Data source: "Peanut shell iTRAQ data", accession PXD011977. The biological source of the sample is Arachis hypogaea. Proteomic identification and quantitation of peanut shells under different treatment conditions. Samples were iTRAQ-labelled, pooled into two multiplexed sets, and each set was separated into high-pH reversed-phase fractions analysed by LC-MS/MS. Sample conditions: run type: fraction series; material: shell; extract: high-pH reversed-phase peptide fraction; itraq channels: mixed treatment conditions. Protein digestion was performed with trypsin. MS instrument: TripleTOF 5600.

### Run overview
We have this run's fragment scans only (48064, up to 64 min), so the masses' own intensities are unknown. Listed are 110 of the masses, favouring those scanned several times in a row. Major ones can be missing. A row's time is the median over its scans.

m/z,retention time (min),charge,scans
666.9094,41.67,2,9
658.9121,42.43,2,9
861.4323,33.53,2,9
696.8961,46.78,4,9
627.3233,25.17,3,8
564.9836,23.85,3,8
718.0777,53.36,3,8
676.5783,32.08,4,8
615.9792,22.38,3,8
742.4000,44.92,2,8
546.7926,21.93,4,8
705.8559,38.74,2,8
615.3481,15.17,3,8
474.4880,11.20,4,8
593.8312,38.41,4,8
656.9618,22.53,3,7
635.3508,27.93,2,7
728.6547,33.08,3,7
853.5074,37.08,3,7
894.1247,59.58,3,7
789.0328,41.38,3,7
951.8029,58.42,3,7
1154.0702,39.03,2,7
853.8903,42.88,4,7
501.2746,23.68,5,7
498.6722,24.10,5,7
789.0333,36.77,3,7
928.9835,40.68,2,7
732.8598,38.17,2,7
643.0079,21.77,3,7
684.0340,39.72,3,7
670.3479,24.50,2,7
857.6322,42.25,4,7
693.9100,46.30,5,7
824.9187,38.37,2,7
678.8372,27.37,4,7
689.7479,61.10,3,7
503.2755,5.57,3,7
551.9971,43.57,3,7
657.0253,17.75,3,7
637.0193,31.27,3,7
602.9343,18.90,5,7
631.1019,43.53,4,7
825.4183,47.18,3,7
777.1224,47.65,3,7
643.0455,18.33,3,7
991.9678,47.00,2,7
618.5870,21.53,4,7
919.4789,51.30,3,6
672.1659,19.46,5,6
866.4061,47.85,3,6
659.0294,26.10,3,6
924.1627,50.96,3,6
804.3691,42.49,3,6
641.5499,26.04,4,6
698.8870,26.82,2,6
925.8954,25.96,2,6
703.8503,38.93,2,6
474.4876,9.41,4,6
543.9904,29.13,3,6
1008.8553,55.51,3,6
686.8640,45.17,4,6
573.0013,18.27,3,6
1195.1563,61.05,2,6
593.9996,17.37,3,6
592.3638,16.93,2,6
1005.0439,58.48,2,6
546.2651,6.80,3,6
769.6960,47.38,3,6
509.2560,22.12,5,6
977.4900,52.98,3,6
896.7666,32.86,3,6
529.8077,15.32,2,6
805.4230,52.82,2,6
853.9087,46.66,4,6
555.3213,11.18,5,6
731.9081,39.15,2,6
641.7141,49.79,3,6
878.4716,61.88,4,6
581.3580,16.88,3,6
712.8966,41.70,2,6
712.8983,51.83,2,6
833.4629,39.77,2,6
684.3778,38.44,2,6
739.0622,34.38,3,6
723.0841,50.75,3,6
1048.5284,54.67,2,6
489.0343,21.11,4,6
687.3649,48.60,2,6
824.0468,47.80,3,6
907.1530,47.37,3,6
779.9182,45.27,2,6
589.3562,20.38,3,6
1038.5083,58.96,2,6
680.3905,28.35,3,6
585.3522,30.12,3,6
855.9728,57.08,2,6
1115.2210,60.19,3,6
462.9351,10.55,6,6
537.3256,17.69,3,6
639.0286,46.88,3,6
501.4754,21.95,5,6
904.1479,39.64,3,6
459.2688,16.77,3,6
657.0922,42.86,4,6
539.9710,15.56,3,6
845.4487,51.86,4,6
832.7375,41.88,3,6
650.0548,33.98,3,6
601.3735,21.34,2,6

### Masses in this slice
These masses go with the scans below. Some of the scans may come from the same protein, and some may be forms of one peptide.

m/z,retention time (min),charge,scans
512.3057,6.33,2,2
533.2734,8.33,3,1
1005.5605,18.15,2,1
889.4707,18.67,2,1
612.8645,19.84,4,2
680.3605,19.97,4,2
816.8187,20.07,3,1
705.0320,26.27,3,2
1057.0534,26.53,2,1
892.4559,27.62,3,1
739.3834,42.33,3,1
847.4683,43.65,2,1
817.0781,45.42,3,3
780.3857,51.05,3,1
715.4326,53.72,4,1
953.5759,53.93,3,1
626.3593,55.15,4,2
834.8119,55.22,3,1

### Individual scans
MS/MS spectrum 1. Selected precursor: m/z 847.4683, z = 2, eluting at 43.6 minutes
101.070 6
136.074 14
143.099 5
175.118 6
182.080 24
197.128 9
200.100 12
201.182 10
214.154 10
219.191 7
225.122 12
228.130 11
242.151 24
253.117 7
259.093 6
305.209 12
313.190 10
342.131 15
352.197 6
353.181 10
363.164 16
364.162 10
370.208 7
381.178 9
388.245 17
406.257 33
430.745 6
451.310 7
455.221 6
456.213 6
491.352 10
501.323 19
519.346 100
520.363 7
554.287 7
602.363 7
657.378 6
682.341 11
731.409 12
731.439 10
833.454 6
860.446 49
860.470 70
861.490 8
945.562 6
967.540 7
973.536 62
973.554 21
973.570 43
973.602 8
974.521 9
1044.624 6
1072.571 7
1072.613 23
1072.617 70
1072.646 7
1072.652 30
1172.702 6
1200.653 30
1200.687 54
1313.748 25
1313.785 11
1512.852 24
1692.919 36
Interpretation: (itraq8)-TIPDELVQIQAY, probability 0.99
Protein: Uncharacterized protein (Ahy_B03g062802, A0A444ZVR5)
Fragment assignments: 101.070 -> imm. Q | 136.074 -> imm. Y | 182.080 -> y(1) | 214.154 -> int(QI-CO) | 242.151 -> int(QI) | 253.117 -> y(2) | 342.131 -> int(PDE) | 363.164 -> y(3)-H2O | 370.208 -> int(QIQ) | 381.178 -> y(3) | 406.257 -> b(1) | 491.352 -> a(2) | 519.346 -> b(2) | 682.341 -> int(PDELVQ) | 860.470 -> b(5) | 973.554 -> b(6) | 1044.624 -> a(7) | 1072.617 -> b(7) | 1200.687 -> b(8) | 1313.748 -> b(9) | 1512.852 -> b(11)

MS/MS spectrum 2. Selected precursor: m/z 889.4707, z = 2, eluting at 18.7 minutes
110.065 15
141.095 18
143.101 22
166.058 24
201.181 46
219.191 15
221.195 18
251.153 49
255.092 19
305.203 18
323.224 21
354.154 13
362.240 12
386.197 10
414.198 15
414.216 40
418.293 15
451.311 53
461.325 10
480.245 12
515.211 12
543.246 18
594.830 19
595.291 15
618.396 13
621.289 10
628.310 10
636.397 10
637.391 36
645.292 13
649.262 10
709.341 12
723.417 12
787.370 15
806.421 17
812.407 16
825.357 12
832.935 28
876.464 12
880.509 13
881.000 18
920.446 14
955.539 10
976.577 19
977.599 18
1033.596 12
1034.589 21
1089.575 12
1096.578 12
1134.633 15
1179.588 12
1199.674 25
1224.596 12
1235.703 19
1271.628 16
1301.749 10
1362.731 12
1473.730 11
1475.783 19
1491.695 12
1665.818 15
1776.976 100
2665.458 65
Interpretation: IHYETTGPEIWK(itraq8), probability 0.99
Protein: a variant or close relative of Cysteine synthase (Ahy_A03g011429, A0A445DQT8)
Fragment assignments: 251.153 -> b(2) | 414.216 -> b(3) | 451.311 -> y(1) | 543.246 -> b(4) | 637.391 -> y(2) | 832.935 -> y(11)^2 | 976.577 -> y(5) | 1033.596 -> y(6) | 1134.633 -> y(7) | 1235.703 -> y(8)

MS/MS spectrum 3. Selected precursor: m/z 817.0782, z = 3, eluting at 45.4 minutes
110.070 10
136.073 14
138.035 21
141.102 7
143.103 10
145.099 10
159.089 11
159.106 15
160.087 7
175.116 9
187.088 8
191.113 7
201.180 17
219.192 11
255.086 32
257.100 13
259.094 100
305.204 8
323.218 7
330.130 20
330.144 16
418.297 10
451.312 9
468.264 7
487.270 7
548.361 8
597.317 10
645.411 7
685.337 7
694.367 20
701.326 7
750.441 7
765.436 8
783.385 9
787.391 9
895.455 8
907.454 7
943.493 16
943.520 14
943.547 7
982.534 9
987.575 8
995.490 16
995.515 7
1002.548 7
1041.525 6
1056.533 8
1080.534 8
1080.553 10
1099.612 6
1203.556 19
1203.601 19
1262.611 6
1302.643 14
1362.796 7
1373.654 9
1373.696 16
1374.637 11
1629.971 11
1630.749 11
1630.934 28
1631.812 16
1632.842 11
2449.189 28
Interpretation: (itraq8)-YEWWSEALHGVSNVGPGTR, probability 0.90
Protein: Fibronectin type III-like domain-containing protein (Ahy_B03g062198, A0A444ZTH0)
Fragment assignments: 110.070 -> imm. H | 136.073 -> imm. Y | 159.089 -> imm. W | 175.116 -> y(1) | 487.270 -> y(5) | 597.317 -> b(2) | 783.385 -> b(3) | 787.391 -> y(8) | 943.493 -> y(10) | 1080.553 -> y(11)

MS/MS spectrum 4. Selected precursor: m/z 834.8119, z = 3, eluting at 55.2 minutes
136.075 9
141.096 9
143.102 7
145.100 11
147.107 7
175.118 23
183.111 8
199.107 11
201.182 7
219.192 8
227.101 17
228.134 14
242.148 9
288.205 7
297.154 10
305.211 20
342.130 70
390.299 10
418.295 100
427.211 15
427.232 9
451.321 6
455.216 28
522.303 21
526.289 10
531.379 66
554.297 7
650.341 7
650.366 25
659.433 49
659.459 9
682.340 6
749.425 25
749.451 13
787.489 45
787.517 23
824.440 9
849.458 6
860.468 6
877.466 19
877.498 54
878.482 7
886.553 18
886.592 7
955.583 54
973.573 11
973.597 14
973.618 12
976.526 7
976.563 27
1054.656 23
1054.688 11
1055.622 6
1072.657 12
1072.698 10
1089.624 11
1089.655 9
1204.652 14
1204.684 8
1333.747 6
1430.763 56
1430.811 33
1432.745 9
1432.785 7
Interpretation: (itraq8)-ILQQVSVPEDLVQVQAYLR, probability 0.99
Protein: Uncharacterized protein (Ahy_B03g062802, A0A444ZVR5)
Fragment assignments: 136.075 -> imm. Y | 175.118 -> y(1) | 199.107 -> int(PE-CO) | 227.101 -> int(PE) | 228.134 -> int(QV) | 242.148 -> int(LQ) | 288.205 -> y(2) | 305.211 -> intact tag | 342.130 -> int(PED) | 390.299 -> a(1) | 418.295 -> b(1) | 427.232 -> int(QVQA) | 455.216 -> int(PEDL) | 522.303 -> y(4) | 531.379 -> b(2) | 650.366 -> y(5) | 659.433 -> b(3) | 682.340 -> int(PEDLVQ) | 749.425 -> y(6) | 787.489 -> b(4) | 849.458 -> y(15)-H2O^2 | 860.468 -> y(7)-NH3 | 877.498 -> y(7) | 886.553 -> b(5) | 955.583 -> b(6)-H2O | 973.597 -> b(6) | 976.563 -> y(8) | 1054.656 -> b(7)-H2O | 1055.622 -> b(7)-NH3 | 1072.657 -> b(7) | 1089.655 -> y(9) | 1204.684 -> y(10) | 1430.763 -> y(12)

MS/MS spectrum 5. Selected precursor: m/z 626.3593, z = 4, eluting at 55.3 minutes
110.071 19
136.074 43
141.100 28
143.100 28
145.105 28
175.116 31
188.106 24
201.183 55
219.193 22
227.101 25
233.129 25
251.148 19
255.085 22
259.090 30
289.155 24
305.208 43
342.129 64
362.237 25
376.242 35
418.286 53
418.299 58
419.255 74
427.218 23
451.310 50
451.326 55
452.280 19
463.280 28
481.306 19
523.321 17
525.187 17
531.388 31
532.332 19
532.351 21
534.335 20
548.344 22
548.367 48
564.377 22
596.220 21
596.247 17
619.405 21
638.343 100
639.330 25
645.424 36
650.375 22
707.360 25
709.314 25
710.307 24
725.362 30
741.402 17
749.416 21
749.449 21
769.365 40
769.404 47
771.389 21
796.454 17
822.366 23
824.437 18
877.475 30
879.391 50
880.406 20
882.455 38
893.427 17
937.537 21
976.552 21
Same neutral mass as scan 4, in a different charge state and at about the same time. The peaks in common include that scan's b(1), b(2), y(1), y(6) and y(8).
Interpretation: (itraq8)-ILQQVSVPEDLVQVQAYLR, probability 0.65; alternatively anything else, probability 0.35
Protein: Uncharacterized protein (Ahy_B03g062802, A0A444ZVR5), if the peptide is right
Fragment assignments: 136.074 -> imm. Y | 175.116 -> y(1) | 305.208 -> intact tag | 418.299 -> b(1) | 531.388 -> b(2) | 707.360 -> y(12)-NH3^2 | 749.416 -> y(6) | 877.475 -> y(7) | 976.552 -> y(8)
Probable second peptide in the scan: (itraq8)-AFDMILGISMSDNR (3+), giving 638.343 -> b(3) | 822.366 -> y(7) | 879.391 -> y(8) | 882.455 -> b(5)

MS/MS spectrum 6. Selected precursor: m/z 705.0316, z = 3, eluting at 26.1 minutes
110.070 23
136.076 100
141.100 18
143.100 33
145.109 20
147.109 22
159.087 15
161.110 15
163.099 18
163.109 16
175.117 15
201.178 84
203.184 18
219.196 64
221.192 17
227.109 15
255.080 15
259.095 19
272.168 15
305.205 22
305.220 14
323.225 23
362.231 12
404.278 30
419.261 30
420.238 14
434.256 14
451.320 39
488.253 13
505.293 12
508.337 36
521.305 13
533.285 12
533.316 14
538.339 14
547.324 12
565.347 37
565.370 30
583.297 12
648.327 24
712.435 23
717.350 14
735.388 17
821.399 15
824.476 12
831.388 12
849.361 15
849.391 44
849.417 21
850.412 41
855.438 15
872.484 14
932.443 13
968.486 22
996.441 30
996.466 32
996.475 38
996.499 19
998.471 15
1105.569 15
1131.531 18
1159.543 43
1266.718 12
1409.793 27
Interpretation: (itraq8)-NNDSNFYIEFGGK(itraq8), probability 0.99
Protein: Uncharacterized protein (Ahy_B03g062802, A0A444ZVR5)
Fragment assignments: 136.076 -> imm. Y | 419.261 -> b(1) | 451.320 -> y(1) | 508.337 -> y(2) | 565.370 -> y(3) | 648.327 -> b(3) | 712.435 -> y(4) | 717.350 -> b(4)-H2O | 831.388 -> b(5)-H2O | 849.391 -> b(5) | 996.466 -> b(6) | 1159.543 -> b(7)

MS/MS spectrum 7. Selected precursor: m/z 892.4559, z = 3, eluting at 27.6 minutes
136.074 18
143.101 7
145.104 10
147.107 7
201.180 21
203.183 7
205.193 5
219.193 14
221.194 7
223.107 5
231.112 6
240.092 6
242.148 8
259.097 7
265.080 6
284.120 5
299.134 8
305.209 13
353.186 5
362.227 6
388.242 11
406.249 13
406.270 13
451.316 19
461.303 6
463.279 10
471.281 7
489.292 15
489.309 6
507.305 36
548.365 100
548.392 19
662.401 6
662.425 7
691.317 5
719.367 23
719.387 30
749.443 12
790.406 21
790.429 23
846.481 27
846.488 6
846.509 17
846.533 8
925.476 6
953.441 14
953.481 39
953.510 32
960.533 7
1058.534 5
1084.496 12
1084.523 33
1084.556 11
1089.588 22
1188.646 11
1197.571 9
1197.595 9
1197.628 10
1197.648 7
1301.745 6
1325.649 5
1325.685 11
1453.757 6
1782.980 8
Interpretation: (itraq8)-TTPN(deam)AYMLQQFDNPSNPK(itraq8), probability 0.98
Protein: Cysteine synthase (Ahy_A03g011429, A0A445DQT8)
Fragment assignments: 136.074 -> imm. Y | 242.148 -> int(LQ) | 299.134 -> int(NPS) | 305.209 -> intact tag | 451.316 -> y(1) | 489.292 -> b(2)-H2O | 507.305 -> b(2) | 548.365 -> y(2) | 662.425 -> y(3) | 719.387 -> b(4) | 749.443 -> y(4) | 790.429 -> b(5) | 846.488 -> y(5) | 953.481 -> b(6) | 960.533 -> y(6) | 1058.534 -> y(7)-NH3 | 1084.523 -> b(7) | 1197.628 -> b(8) | 1325.685 -> b(9) | 1453.757 -> b(10)

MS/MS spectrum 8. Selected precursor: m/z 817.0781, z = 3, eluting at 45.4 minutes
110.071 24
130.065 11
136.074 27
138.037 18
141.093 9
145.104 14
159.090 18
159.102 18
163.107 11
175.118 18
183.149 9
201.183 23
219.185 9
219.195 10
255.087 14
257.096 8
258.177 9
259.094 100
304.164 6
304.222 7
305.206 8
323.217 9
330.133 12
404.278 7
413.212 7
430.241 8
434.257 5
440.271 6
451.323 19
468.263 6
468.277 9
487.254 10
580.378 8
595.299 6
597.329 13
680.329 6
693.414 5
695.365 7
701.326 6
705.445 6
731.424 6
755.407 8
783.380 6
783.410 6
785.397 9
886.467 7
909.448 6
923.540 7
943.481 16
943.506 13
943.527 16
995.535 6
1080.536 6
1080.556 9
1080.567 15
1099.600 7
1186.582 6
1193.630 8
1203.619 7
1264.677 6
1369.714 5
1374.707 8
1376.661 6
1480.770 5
The same precursor as scan 3 and at about the same time. Shared peaks include that scan's b(2), y(1), y(10) and y(11).
Interpretation: (itraq8)-YEWWSEALHGVSNVGPGTR, probability 0.99
Protein: Fibronectin type III-like domain-containing protein (Ahy_B03g062198, A0A444ZTH0)
Fragment assignments: 110.071 -> imm. H | 136.074 -> imm. Y | 159.090 -> imm. W | 175.118 -> y(1) | 413.212 -> y(4)-NH3 | 430.241 -> y(4) | 468.277 -> b(1) | 487.254 -> y(5) | 597.329 -> b(2) | 755.407 -> a(3) | 783.410 -> b(3) | 886.467 -> y(9) | 943.506 -> y(10) | 1080.556 -> y(11) | 1193.630 -> y(12) | 1264.677 -> y(13) | 1480.770 -> y(15)

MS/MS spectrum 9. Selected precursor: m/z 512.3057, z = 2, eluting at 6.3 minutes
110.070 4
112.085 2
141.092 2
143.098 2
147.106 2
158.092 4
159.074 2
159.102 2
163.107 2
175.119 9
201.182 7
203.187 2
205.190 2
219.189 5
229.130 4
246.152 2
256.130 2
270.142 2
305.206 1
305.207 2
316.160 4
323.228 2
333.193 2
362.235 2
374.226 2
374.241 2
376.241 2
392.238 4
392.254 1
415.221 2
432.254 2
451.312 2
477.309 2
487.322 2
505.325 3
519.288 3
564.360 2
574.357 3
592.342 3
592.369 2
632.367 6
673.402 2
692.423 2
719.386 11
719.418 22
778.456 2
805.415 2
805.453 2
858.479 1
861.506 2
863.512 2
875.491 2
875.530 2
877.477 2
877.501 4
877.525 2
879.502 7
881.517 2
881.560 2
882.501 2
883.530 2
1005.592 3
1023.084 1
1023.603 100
Interpretation: (itraq8)-SLSVSAR, probability 0.99
Protein: Fibronectin type III-like domain-containing protein (Ahy_B03g062198, A0A444ZTH0)
Fragment assignments: 112.085 -> imm. R-NH3 | 158.092 -> y(1)-NH3 | 175.119 -> y(1) | 229.130 -> y(2)-NH3 | 246.152 -> y(2) | 316.160 -> y(3)-NH3 | 333.193 -> y(3) | 392.238 -> b(1) | 415.221 -> y(4)-NH3 | 432.254 -> y(4) | 487.322 -> b(2)-H2O | 505.325 -> b(2) | 519.288 -> y(5) | 564.360 -> a(3) | 574.357 -> b(3)-H2O | 592.369 -> b(3) | 632.367 -> y(6) | 673.402 -> b(4)-H2O | 778.456 -> b(5) | 1023.603 -> precursor

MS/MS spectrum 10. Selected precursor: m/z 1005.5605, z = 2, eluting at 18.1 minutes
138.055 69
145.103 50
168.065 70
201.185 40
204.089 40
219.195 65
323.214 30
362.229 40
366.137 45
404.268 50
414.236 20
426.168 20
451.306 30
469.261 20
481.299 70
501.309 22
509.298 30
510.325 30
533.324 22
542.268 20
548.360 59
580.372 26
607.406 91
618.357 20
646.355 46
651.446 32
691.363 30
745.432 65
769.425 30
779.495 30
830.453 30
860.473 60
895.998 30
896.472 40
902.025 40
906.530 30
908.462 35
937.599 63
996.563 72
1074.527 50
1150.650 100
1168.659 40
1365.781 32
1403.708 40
Interpretation: (itraq8)-HFGVFNPDRSPK(itraq8) with an M+1 precursor, probability 0.40; alternatively (itraq8)-GFHVDVDLTDRK(itraq8), probability 0.15; alternatively anything else, probability 0.45
The fragments do not clearly separate these candidates.
Protein: glucan endo-1,3-beta-D-glucosidase (Ahy_B03g067659, A0A445A7E3), if the peptide is right
Fragment assignments (top candidate): 548.360 -> y(2) | 618.357 -> a(3) | 646.355 -> b(3) | 745.432 -> b(4) | 906.530 -> y(5) | 996.563 -> precursor-NH3^2

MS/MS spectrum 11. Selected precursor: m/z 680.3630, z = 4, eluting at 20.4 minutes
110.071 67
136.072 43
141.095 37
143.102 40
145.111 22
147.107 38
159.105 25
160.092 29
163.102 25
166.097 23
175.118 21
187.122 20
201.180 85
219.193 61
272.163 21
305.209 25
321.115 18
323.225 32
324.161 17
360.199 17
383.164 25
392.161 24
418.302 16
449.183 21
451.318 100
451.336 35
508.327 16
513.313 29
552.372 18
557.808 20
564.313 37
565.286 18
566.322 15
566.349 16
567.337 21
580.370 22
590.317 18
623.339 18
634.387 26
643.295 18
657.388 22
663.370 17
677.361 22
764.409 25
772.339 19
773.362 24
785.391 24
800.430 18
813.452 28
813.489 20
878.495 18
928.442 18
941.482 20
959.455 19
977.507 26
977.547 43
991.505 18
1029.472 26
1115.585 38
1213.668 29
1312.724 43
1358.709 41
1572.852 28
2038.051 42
Interpretation: (itraq8)-QMVTNVHVVPYPPEEQDK(itraq8), probability 0.99
Protein: Peptidase A1 domain-containing protein (Ahy_B01g052243, A0A445ANX3)
Fragment assignments: 110.071 -> imm. H | 451.318 -> y(1) | 557.808 -> b(7)^2 | 564.313 -> b(2) | 565.286 -> y(7)-NH3^2 | 566.349 -> y(2) | 663.370 -> b(3) | 977.547 -> b(6) | 1213.668 -> b(8) | 1312.724 -> b(9) | 1572.852 -> b(11) | 2038.051 -> y(15)-H2O

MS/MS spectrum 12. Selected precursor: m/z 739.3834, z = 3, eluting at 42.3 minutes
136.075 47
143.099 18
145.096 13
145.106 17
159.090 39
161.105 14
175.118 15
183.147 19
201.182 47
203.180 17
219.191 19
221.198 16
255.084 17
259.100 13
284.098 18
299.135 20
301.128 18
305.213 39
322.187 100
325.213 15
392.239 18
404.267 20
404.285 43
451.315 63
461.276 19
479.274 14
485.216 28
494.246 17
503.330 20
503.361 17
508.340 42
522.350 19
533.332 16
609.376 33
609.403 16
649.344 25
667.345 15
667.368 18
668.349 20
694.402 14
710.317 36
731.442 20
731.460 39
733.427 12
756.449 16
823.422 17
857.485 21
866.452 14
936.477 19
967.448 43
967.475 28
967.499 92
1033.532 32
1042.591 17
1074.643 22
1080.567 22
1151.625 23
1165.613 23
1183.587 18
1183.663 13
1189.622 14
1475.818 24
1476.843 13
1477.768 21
Interpretation: (itraq8)-VVLDYSSDPLITDGN(deam)FR, probability 0.75; alternatively anything else, probability 0.25
Protein: Uncharacterized protein (Ahy_B03g062802, A0A444ZVR5), if the peptide is right
Fragment assignments: 136.075 -> imm. Y | 175.118 -> y(1) | 305.213 -> intact tag | 322.187 -> y(2) | 404.285 -> b(1) | 710.317 -> y(6) | 731.460 -> b(4) | 936.477 -> y(8) | 1033.532 -> y(9) | 1165.613 -> b(8)-H2O

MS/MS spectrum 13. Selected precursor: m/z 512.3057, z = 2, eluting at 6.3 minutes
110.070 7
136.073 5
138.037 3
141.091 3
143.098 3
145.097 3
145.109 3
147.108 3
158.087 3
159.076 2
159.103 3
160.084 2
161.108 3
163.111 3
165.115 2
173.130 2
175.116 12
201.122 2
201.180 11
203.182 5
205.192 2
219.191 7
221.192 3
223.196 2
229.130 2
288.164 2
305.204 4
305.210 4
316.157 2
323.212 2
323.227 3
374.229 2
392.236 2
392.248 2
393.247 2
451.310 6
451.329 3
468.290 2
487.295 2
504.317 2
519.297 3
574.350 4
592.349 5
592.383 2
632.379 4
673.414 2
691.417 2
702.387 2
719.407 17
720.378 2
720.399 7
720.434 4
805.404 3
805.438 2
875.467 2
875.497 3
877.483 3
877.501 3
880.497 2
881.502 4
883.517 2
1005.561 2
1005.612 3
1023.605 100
The same precursor as scan 9 and at about the same time. The peaks in common include that scan's b(1), y(1), y(5) and y(6).
Interpretation: (itraq8)-SLSVSAR, probability 0.90
Protein: Fibronectin type III-like domain-containing protein (Ahy_B03g062198, A0A444ZTH0)
Fragment assignments: 175.116 -> y(1) | 229.130 -> y(2)-NH3 | 305.210 -> intact tag | 316.157 -> y(3)-NH3 | 392.248 -> b(1) | 519.297 -> y(5) | 574.350 -> b(3)-H2O | 592.349 -> b(3) | 632.379 -> y(6) | 673.414 -> b(4)-H2O | 691.417 -> b(4) | 1023.605 -> precursor

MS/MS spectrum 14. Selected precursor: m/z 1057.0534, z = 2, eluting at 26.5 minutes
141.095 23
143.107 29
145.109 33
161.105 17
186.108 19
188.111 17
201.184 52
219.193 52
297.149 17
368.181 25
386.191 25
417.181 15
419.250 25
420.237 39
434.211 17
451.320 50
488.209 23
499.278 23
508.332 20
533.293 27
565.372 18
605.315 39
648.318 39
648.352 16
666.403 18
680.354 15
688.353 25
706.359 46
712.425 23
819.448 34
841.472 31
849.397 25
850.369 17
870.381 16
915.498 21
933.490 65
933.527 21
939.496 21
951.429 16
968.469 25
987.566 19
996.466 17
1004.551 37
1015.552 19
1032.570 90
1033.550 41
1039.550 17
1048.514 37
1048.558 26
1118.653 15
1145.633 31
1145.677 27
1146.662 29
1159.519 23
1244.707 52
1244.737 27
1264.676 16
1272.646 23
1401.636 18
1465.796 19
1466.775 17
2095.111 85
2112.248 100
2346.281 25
The same neutral mass as scan 6, at another charge and at about the same time. The peaks in common include scan 6's b(3), b(5), b(6), b(7), y(1), y(2), y(3) and y(4).
Interpretation: (itraq8)-NNDSNFYIEFGGK(itraq8), probability 0.90
Protein: Uncharacterized protein (Ahy_B03g062802, A0A444ZVR5)
Fragment assignments: 419.250 -> b(1) | 451.320 -> y(1) | 508.332 -> y(2) | 533.293 -> b(2) | 565.372 -> y(3) | 648.318 -> b(3) | 712.425 -> y(4) | 841.472 -> y(5) | 849.397 -> b(5) | 968.469 -> a(6) | 996.466 -> b(6) | 1048.514 -> precursor-NH3^2 | 1159.519 -> b(7) | 1264.676 -> y(8) | 1401.636 -> b(9)

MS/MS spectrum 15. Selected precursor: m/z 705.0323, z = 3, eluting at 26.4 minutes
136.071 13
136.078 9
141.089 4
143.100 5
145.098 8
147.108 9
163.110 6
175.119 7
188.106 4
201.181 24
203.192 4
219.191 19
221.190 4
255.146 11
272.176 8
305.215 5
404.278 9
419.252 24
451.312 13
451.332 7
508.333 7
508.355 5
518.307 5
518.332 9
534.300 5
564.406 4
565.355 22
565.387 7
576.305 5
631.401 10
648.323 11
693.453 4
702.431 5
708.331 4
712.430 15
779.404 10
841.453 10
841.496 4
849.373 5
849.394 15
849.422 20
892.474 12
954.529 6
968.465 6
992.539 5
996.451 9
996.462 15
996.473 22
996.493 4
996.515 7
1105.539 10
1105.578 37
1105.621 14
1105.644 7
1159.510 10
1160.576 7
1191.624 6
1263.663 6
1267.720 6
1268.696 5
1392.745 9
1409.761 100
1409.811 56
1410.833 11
Same precursor as scan 6 and at about the same time. Shared peaks include that scan's b(1), b(3), b(5), b(6), y(1), y(2) and y(4).
Interpretation: (itraq8)-NNDSNFYIEFGGK(itraq8), probability 0.99
Protein: Uncharacterized protein (Ahy_B03g062802, A0A444ZVR5)
Fragment assignments: 136.078 -> imm. Y | 419.252 -> b(1) | 451.312 -> y(1) | 508.333 -> y(2) | 565.355 -> y(3) | 648.323 -> b(3) | 712.430 -> y(4) | 841.453 -> y(5) | 849.394 -> b(5) | 954.529 -> y(6) | 968.465 -> a(6) | 996.473 -> b(6) | 1159.510 -> b(7)

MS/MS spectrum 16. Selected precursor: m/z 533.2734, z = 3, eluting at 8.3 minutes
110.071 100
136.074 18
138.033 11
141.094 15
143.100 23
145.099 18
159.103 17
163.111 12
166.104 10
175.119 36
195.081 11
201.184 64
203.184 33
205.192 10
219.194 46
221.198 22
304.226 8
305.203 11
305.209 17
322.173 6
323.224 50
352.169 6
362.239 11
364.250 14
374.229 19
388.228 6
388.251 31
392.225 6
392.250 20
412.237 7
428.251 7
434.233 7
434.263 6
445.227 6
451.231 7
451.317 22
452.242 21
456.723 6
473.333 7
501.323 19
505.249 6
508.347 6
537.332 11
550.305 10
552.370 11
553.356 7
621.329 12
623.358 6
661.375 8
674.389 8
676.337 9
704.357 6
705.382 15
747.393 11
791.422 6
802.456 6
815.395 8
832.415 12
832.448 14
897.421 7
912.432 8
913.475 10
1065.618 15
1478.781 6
Interpretation: (itraq8)-M(ox)IHQM(ox)AVFER, probability 0.95
Protein: N-acetyltransferase domain-containing protein (Ahy_A10g050191, A0A445B8S4)
Fragment assignments: 110.071 -> imm. H | 175.119 -> y(1) | 451.231 -> y(3) | 452.242 -> b(1) | 537.332 -> a(2) | 550.305 -> y(4) | 621.329 -> y(5) | 674.389 -> a(3)

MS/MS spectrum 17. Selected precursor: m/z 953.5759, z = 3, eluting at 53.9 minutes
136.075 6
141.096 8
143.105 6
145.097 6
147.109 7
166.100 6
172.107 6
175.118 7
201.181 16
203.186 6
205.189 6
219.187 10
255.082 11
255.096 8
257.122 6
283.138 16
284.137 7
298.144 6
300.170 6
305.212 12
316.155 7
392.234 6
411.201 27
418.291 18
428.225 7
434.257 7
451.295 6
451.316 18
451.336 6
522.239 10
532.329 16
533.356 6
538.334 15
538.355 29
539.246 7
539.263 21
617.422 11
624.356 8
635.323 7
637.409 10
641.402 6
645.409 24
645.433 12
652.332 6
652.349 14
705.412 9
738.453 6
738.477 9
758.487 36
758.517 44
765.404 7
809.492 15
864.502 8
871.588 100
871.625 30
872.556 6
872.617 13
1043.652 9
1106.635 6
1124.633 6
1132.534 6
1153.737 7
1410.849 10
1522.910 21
Interpretation: (itraq8)-INILLPGQQQLLVSEVATVSK(itraq8), probability 0.99
Protein: Fibronectin type III-like domain-containing protein (Ahy_B03g062198, A0A444ZTH0)
Fragment assignments: 283.138 -> int(PGQ) | 305.212 -> intact tag | 418.291 -> b(1) | 451.316 -> y(1) | 532.329 -> b(2) | 538.355 -> y(2) | 617.422 -> a(3) | 637.409 -> y(3) | 645.433 -> b(3) | 738.477 -> y(4) | 758.517 -> b(4) | 809.492 -> y(5) | 871.588 -> b(5) | 1106.635 -> y(8)-H2O | 1124.633 -> y(8) | 1153.737 -> b(8) | 1522.910 -> b(11)

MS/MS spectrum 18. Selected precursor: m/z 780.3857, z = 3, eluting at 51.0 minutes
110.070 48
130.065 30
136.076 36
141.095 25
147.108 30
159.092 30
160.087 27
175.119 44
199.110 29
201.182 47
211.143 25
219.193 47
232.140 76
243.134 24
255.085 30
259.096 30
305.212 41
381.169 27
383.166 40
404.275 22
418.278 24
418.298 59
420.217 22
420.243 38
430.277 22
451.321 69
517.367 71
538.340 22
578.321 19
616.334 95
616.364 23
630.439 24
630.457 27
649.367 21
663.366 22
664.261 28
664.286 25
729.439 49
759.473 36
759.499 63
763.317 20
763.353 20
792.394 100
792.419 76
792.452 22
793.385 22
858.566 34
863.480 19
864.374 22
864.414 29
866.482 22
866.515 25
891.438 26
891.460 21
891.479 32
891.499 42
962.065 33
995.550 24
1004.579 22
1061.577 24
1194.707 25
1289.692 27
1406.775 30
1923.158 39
Interpretation: (itraq8)-DTGVDVIGLDWTVDMADGR, probability 0.99
Protein: Uroporphyrinogen decarboxylase (Ahy_A07g037247, A0A445CI62)
Fragment assignments: 159.092 -> imm. W | 175.119 -> y(1) | 232.140 -> y(2) | 305.212 -> intact tag | 420.243 -> b(1) | 664.261 -> y(6) | 763.353 -> y(7) | 792.394 -> b(5) | 863.480 -> a(6) | 864.374 -> y(8) | 891.479 -> b(6) | 1061.577 -> b(8) | 1289.692 -> b(10)

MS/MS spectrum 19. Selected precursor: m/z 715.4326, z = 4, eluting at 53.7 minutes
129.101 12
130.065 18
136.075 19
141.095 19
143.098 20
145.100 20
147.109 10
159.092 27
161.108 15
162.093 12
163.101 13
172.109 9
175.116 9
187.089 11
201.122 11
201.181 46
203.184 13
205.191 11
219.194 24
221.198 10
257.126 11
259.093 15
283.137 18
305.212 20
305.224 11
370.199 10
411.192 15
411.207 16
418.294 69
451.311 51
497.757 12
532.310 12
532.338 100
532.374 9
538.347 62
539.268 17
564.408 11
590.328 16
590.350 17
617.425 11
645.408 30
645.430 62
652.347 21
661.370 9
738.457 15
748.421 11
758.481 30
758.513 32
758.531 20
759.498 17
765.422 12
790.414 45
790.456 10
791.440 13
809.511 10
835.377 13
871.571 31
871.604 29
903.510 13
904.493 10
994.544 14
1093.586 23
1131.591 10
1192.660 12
Same neutral mass as scan 17, at another charge and at about the same time. The peaks in common include scan 17's b(1), b(2), b(3), b(4), b(5), y(1), y(2) and y(5).
Interpretation: (itraq8)-INILLPGQQQLLVSEVATVSK(itraq8), probability 0.90
Protein: Fibronectin type III-like domain-containing protein (Ahy_B03g062198, A0A444ZTH0)
Fragment assignments: 283.137 -> int(PGQ) | 305.212 -> intact tag | 418.294 -> b(1) | 451.311 -> y(1) | 532.338 -> b(2) | 538.347 -> y(2) | 617.425 -> a(3) | 645.430 -> b(3) | 738.457 -> y(4) | 758.513 -> b(4) | 809.511 -> y(5) | 871.604 -> b(5)

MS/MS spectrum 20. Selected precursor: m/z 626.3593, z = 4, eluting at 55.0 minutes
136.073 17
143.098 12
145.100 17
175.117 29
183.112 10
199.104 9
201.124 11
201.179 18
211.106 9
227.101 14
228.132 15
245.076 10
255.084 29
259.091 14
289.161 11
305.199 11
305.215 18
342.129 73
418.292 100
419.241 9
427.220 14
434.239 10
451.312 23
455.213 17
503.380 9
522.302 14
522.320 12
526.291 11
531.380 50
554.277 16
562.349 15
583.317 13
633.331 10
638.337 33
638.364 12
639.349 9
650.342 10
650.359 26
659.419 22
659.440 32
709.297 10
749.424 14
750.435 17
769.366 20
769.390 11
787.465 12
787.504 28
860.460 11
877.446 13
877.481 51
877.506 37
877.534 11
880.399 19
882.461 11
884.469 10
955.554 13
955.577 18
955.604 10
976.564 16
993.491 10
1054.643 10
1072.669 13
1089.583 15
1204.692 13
Same neutral mass as scan 4, at another charge and at about the same time. The peaks in common include scan 4's b(7), y(1), y(4), y(5), y(6), y(7), y(8) and y(10).
Interpretation: (itraq8)-ILQQVSVPEDLVQVQAYLR, probability 0.99
Protein: Uncharacterized protein (Ahy_B03g062802, A0A444ZVR5)
Fragment assignments: 136.073 -> imm. Y | 175.117 -> y(1) | 305.215 -> intact tag | 342.129 -> int(PED) | 418.292 -> b(1) | 434.239 -> y(3)-NH3 | 455.213 -> int(PEDL) | 503.380 -> a(2) | 522.302 -> y(4) | 531.380 -> b(2) | 554.277 -> int(PEDLV) | 633.331 -> y(5)-NH3 | 650.359 -> y(5) | 659.440 -> b(3) | 749.424 -> y(6) | 787.504 -> b(4) | 860.460 -> y(7)-NH3 | 877.481 -> y(7) | 955.577 -> b(6)-H2O | 976.564 -> y(8) | 1054.643 -> b(7)-H2O | 1072.669 -> b(7) | 1204.692 -> y(10)

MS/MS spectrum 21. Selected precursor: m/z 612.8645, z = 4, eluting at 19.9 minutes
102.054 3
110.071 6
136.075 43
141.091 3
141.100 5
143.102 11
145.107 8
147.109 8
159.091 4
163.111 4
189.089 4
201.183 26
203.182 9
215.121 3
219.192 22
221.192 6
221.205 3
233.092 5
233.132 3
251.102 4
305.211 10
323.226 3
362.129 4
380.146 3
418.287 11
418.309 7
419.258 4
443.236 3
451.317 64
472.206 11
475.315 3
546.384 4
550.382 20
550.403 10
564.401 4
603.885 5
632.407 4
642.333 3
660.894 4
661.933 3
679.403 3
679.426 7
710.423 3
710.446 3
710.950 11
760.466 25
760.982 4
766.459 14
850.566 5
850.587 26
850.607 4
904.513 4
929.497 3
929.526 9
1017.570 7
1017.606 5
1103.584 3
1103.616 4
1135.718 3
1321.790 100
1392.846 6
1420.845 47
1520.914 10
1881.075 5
Interpretation: (itraq8)-LK(itraq8)PTSADVVYSEVK(itraq8), probability 0.99
Protein: Uncharacterized protein (Ahy_B03g062802, A0A444ZVR5)
Fragment assignments: 102.054 -> imm. E | 136.075 -> imm. Y | 233.092 -> int(YS-H2O) | 251.102 -> int(YS) | 305.211 -> intact tag | 380.146 -> int(YSE) | 451.317 -> y(1) | 550.382 -> y(2) | 603.885 -> b(6)^2 | 679.426 -> y(3) | 760.466 -> b(9)^2 | 766.459 -> y(4) | 850.587 -> b(2) | 929.526 -> y(5) | 1135.718 -> b(5) | 1321.790 -> b(7) | 1420.845 -> b(8)

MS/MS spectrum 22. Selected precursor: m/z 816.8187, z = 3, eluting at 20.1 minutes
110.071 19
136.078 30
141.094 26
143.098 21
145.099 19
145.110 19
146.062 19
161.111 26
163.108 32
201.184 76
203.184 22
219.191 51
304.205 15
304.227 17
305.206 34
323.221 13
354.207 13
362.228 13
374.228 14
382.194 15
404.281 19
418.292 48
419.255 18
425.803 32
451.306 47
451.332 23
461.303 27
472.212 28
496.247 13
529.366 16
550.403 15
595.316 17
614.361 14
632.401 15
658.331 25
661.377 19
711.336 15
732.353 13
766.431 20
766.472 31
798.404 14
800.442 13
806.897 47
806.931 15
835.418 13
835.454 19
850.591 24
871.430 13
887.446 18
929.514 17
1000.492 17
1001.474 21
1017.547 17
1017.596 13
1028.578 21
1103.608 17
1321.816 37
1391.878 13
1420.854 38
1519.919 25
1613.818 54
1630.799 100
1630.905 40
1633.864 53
Same neutral mass as scan 21, in a different charge state and at about the same time. Recurring here: that scan's b(2), b(7), b(8), y(1), y(4) and y(5).
Interpretation: (itraq8)-LK(itraq8)PTSADVVYSEVK(itraq8), probability 0.90
Protein: Uncharacterized protein (Ahy_B03g062802, A0A444ZVR5)
Fragment assignments: 136.078 -> imm. Y | 418.292 -> b(1) | 425.803 -> b(2)^2 | 451.306 -> y(1) | 766.472 -> y(4) | 850.591 -> b(2) | 929.514 -> y(5) | 1028.578 -> y(6) | 1321.816 -> b(7) | 1420.854 -> b(8) | 1519.919 -> b(9)

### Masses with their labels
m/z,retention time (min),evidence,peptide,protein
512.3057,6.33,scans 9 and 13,(itraq8)-SLSVSAR,Fibronectin type III-like domain-containing protein (A0A444ZTH0)
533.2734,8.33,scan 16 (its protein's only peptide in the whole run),(itraq8)-M(ox)IHQM(ox)AVFER,N-acetyltransferase domain-containing protein (A0A445B8S4) (rests on one peptide)
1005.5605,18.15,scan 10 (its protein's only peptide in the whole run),(itraq8)-HFGVFNPDRSPK(itraq8) with an M+1 precursor (only a guess),"glucan endo-1,3-beta-D-glucosidase (A0A445A7E3), if the peptide is right (rests on one peptide)"
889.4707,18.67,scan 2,IHYETTGPEIWK(itraq8),a variant or close relative of Cysteine synthase (A0A445DQT8)
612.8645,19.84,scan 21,(itraq8)-LK(itraq8)PTSADVVYSEVK(itraq8),Uncharacterized protein (A0A444ZVR5)
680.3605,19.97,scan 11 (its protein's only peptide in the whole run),(itraq8)-QMVTNVHVVPYPPEEQDK(itraq8),Peptidase A1 domain-containing protein (A0A445ANX3) (rests on one peptide)
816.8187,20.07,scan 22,(itraq8)-LK(itraq8)PTSADVVYSEVK(itraq8),Uncharacterized protein (A0A444ZVR5)
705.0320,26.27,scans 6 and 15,(itraq8)-NNDSNFYIEFGGK(itraq8),Uncharacterized protein (A0A444ZVR5)
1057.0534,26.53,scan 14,(itraq8)-NNDSNFYIEFGGK(itraq8),Uncharacterized protein (A0A444ZVR5)
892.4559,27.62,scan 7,(itraq8)-TTPN(deam)AYMLQQFDNPSNPK(itraq8),Cysteine synthase (A0A445DQT8)
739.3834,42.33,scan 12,(itraq8)-VVLDYSSDPLITDGN(deam)FR (uncertain),"Uncharacterized protein (A0A444ZVR5), if the peptide is right"
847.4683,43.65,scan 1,(itraq8)-TIPDELVQIQAY,Uncharacterized protein (A0A444ZVR5)
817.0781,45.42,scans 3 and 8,(itraq8)-YEWWSEALHGVSNVGPGTR,Fibronectin type III-like domain-containing protein (A0A444ZTH0)
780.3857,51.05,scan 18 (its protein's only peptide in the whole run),(itraq8)-DTGVDVIGLDWTVDMADGR,Uroporphyrinogen decarboxylase (A0A445CI62) (rests on one peptide)
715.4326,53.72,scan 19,(itraq8)-INILLPGQQQLLVSEVATVSK(itraq8),Fibronectin type III-like domain-containing protein (A0A444ZTH0)
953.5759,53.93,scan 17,(itraq8)-INILLPGQQQLLVSEVATVSK(itraq8),Fibronectin type III-like domain-containing protein (A0A444ZTH0)
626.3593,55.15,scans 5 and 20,(itraq8)-ILQQVSVPEDLVQVQAYLR,Uncharacterized protein (A0A444ZVR5)
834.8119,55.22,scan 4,(itraq8)-ILQQVSVPEDLVQVQAYLR,Uncharacterized protein (A0A444ZVR5)

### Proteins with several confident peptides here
- Scans 1, 4, 6, 14, 15, 20, 21 and 22: 4 peptides of Uncharacterized protein (Ahy_B03g062802, A0A444ZVR5). These scans cover residues 215-233, 301-312, 546-558 and 1116-1129 of its 1479 residues. Scans 5 and 12 may belong here too.
- Scans 2 and 7: 2 peptides of Cysteine synthase (Ahy_A03g011429, A0A445DQT8) or of its close relatives.
- Scans 3, 8, 9, 13, 17 and 19: 3 peptides of Fibronectin type III-like domain-containing protein (Ahy_B03g062198, A0A444ZTH0). These scans cover residues 70-76, 108-126 and 525-545 of its 786 residues.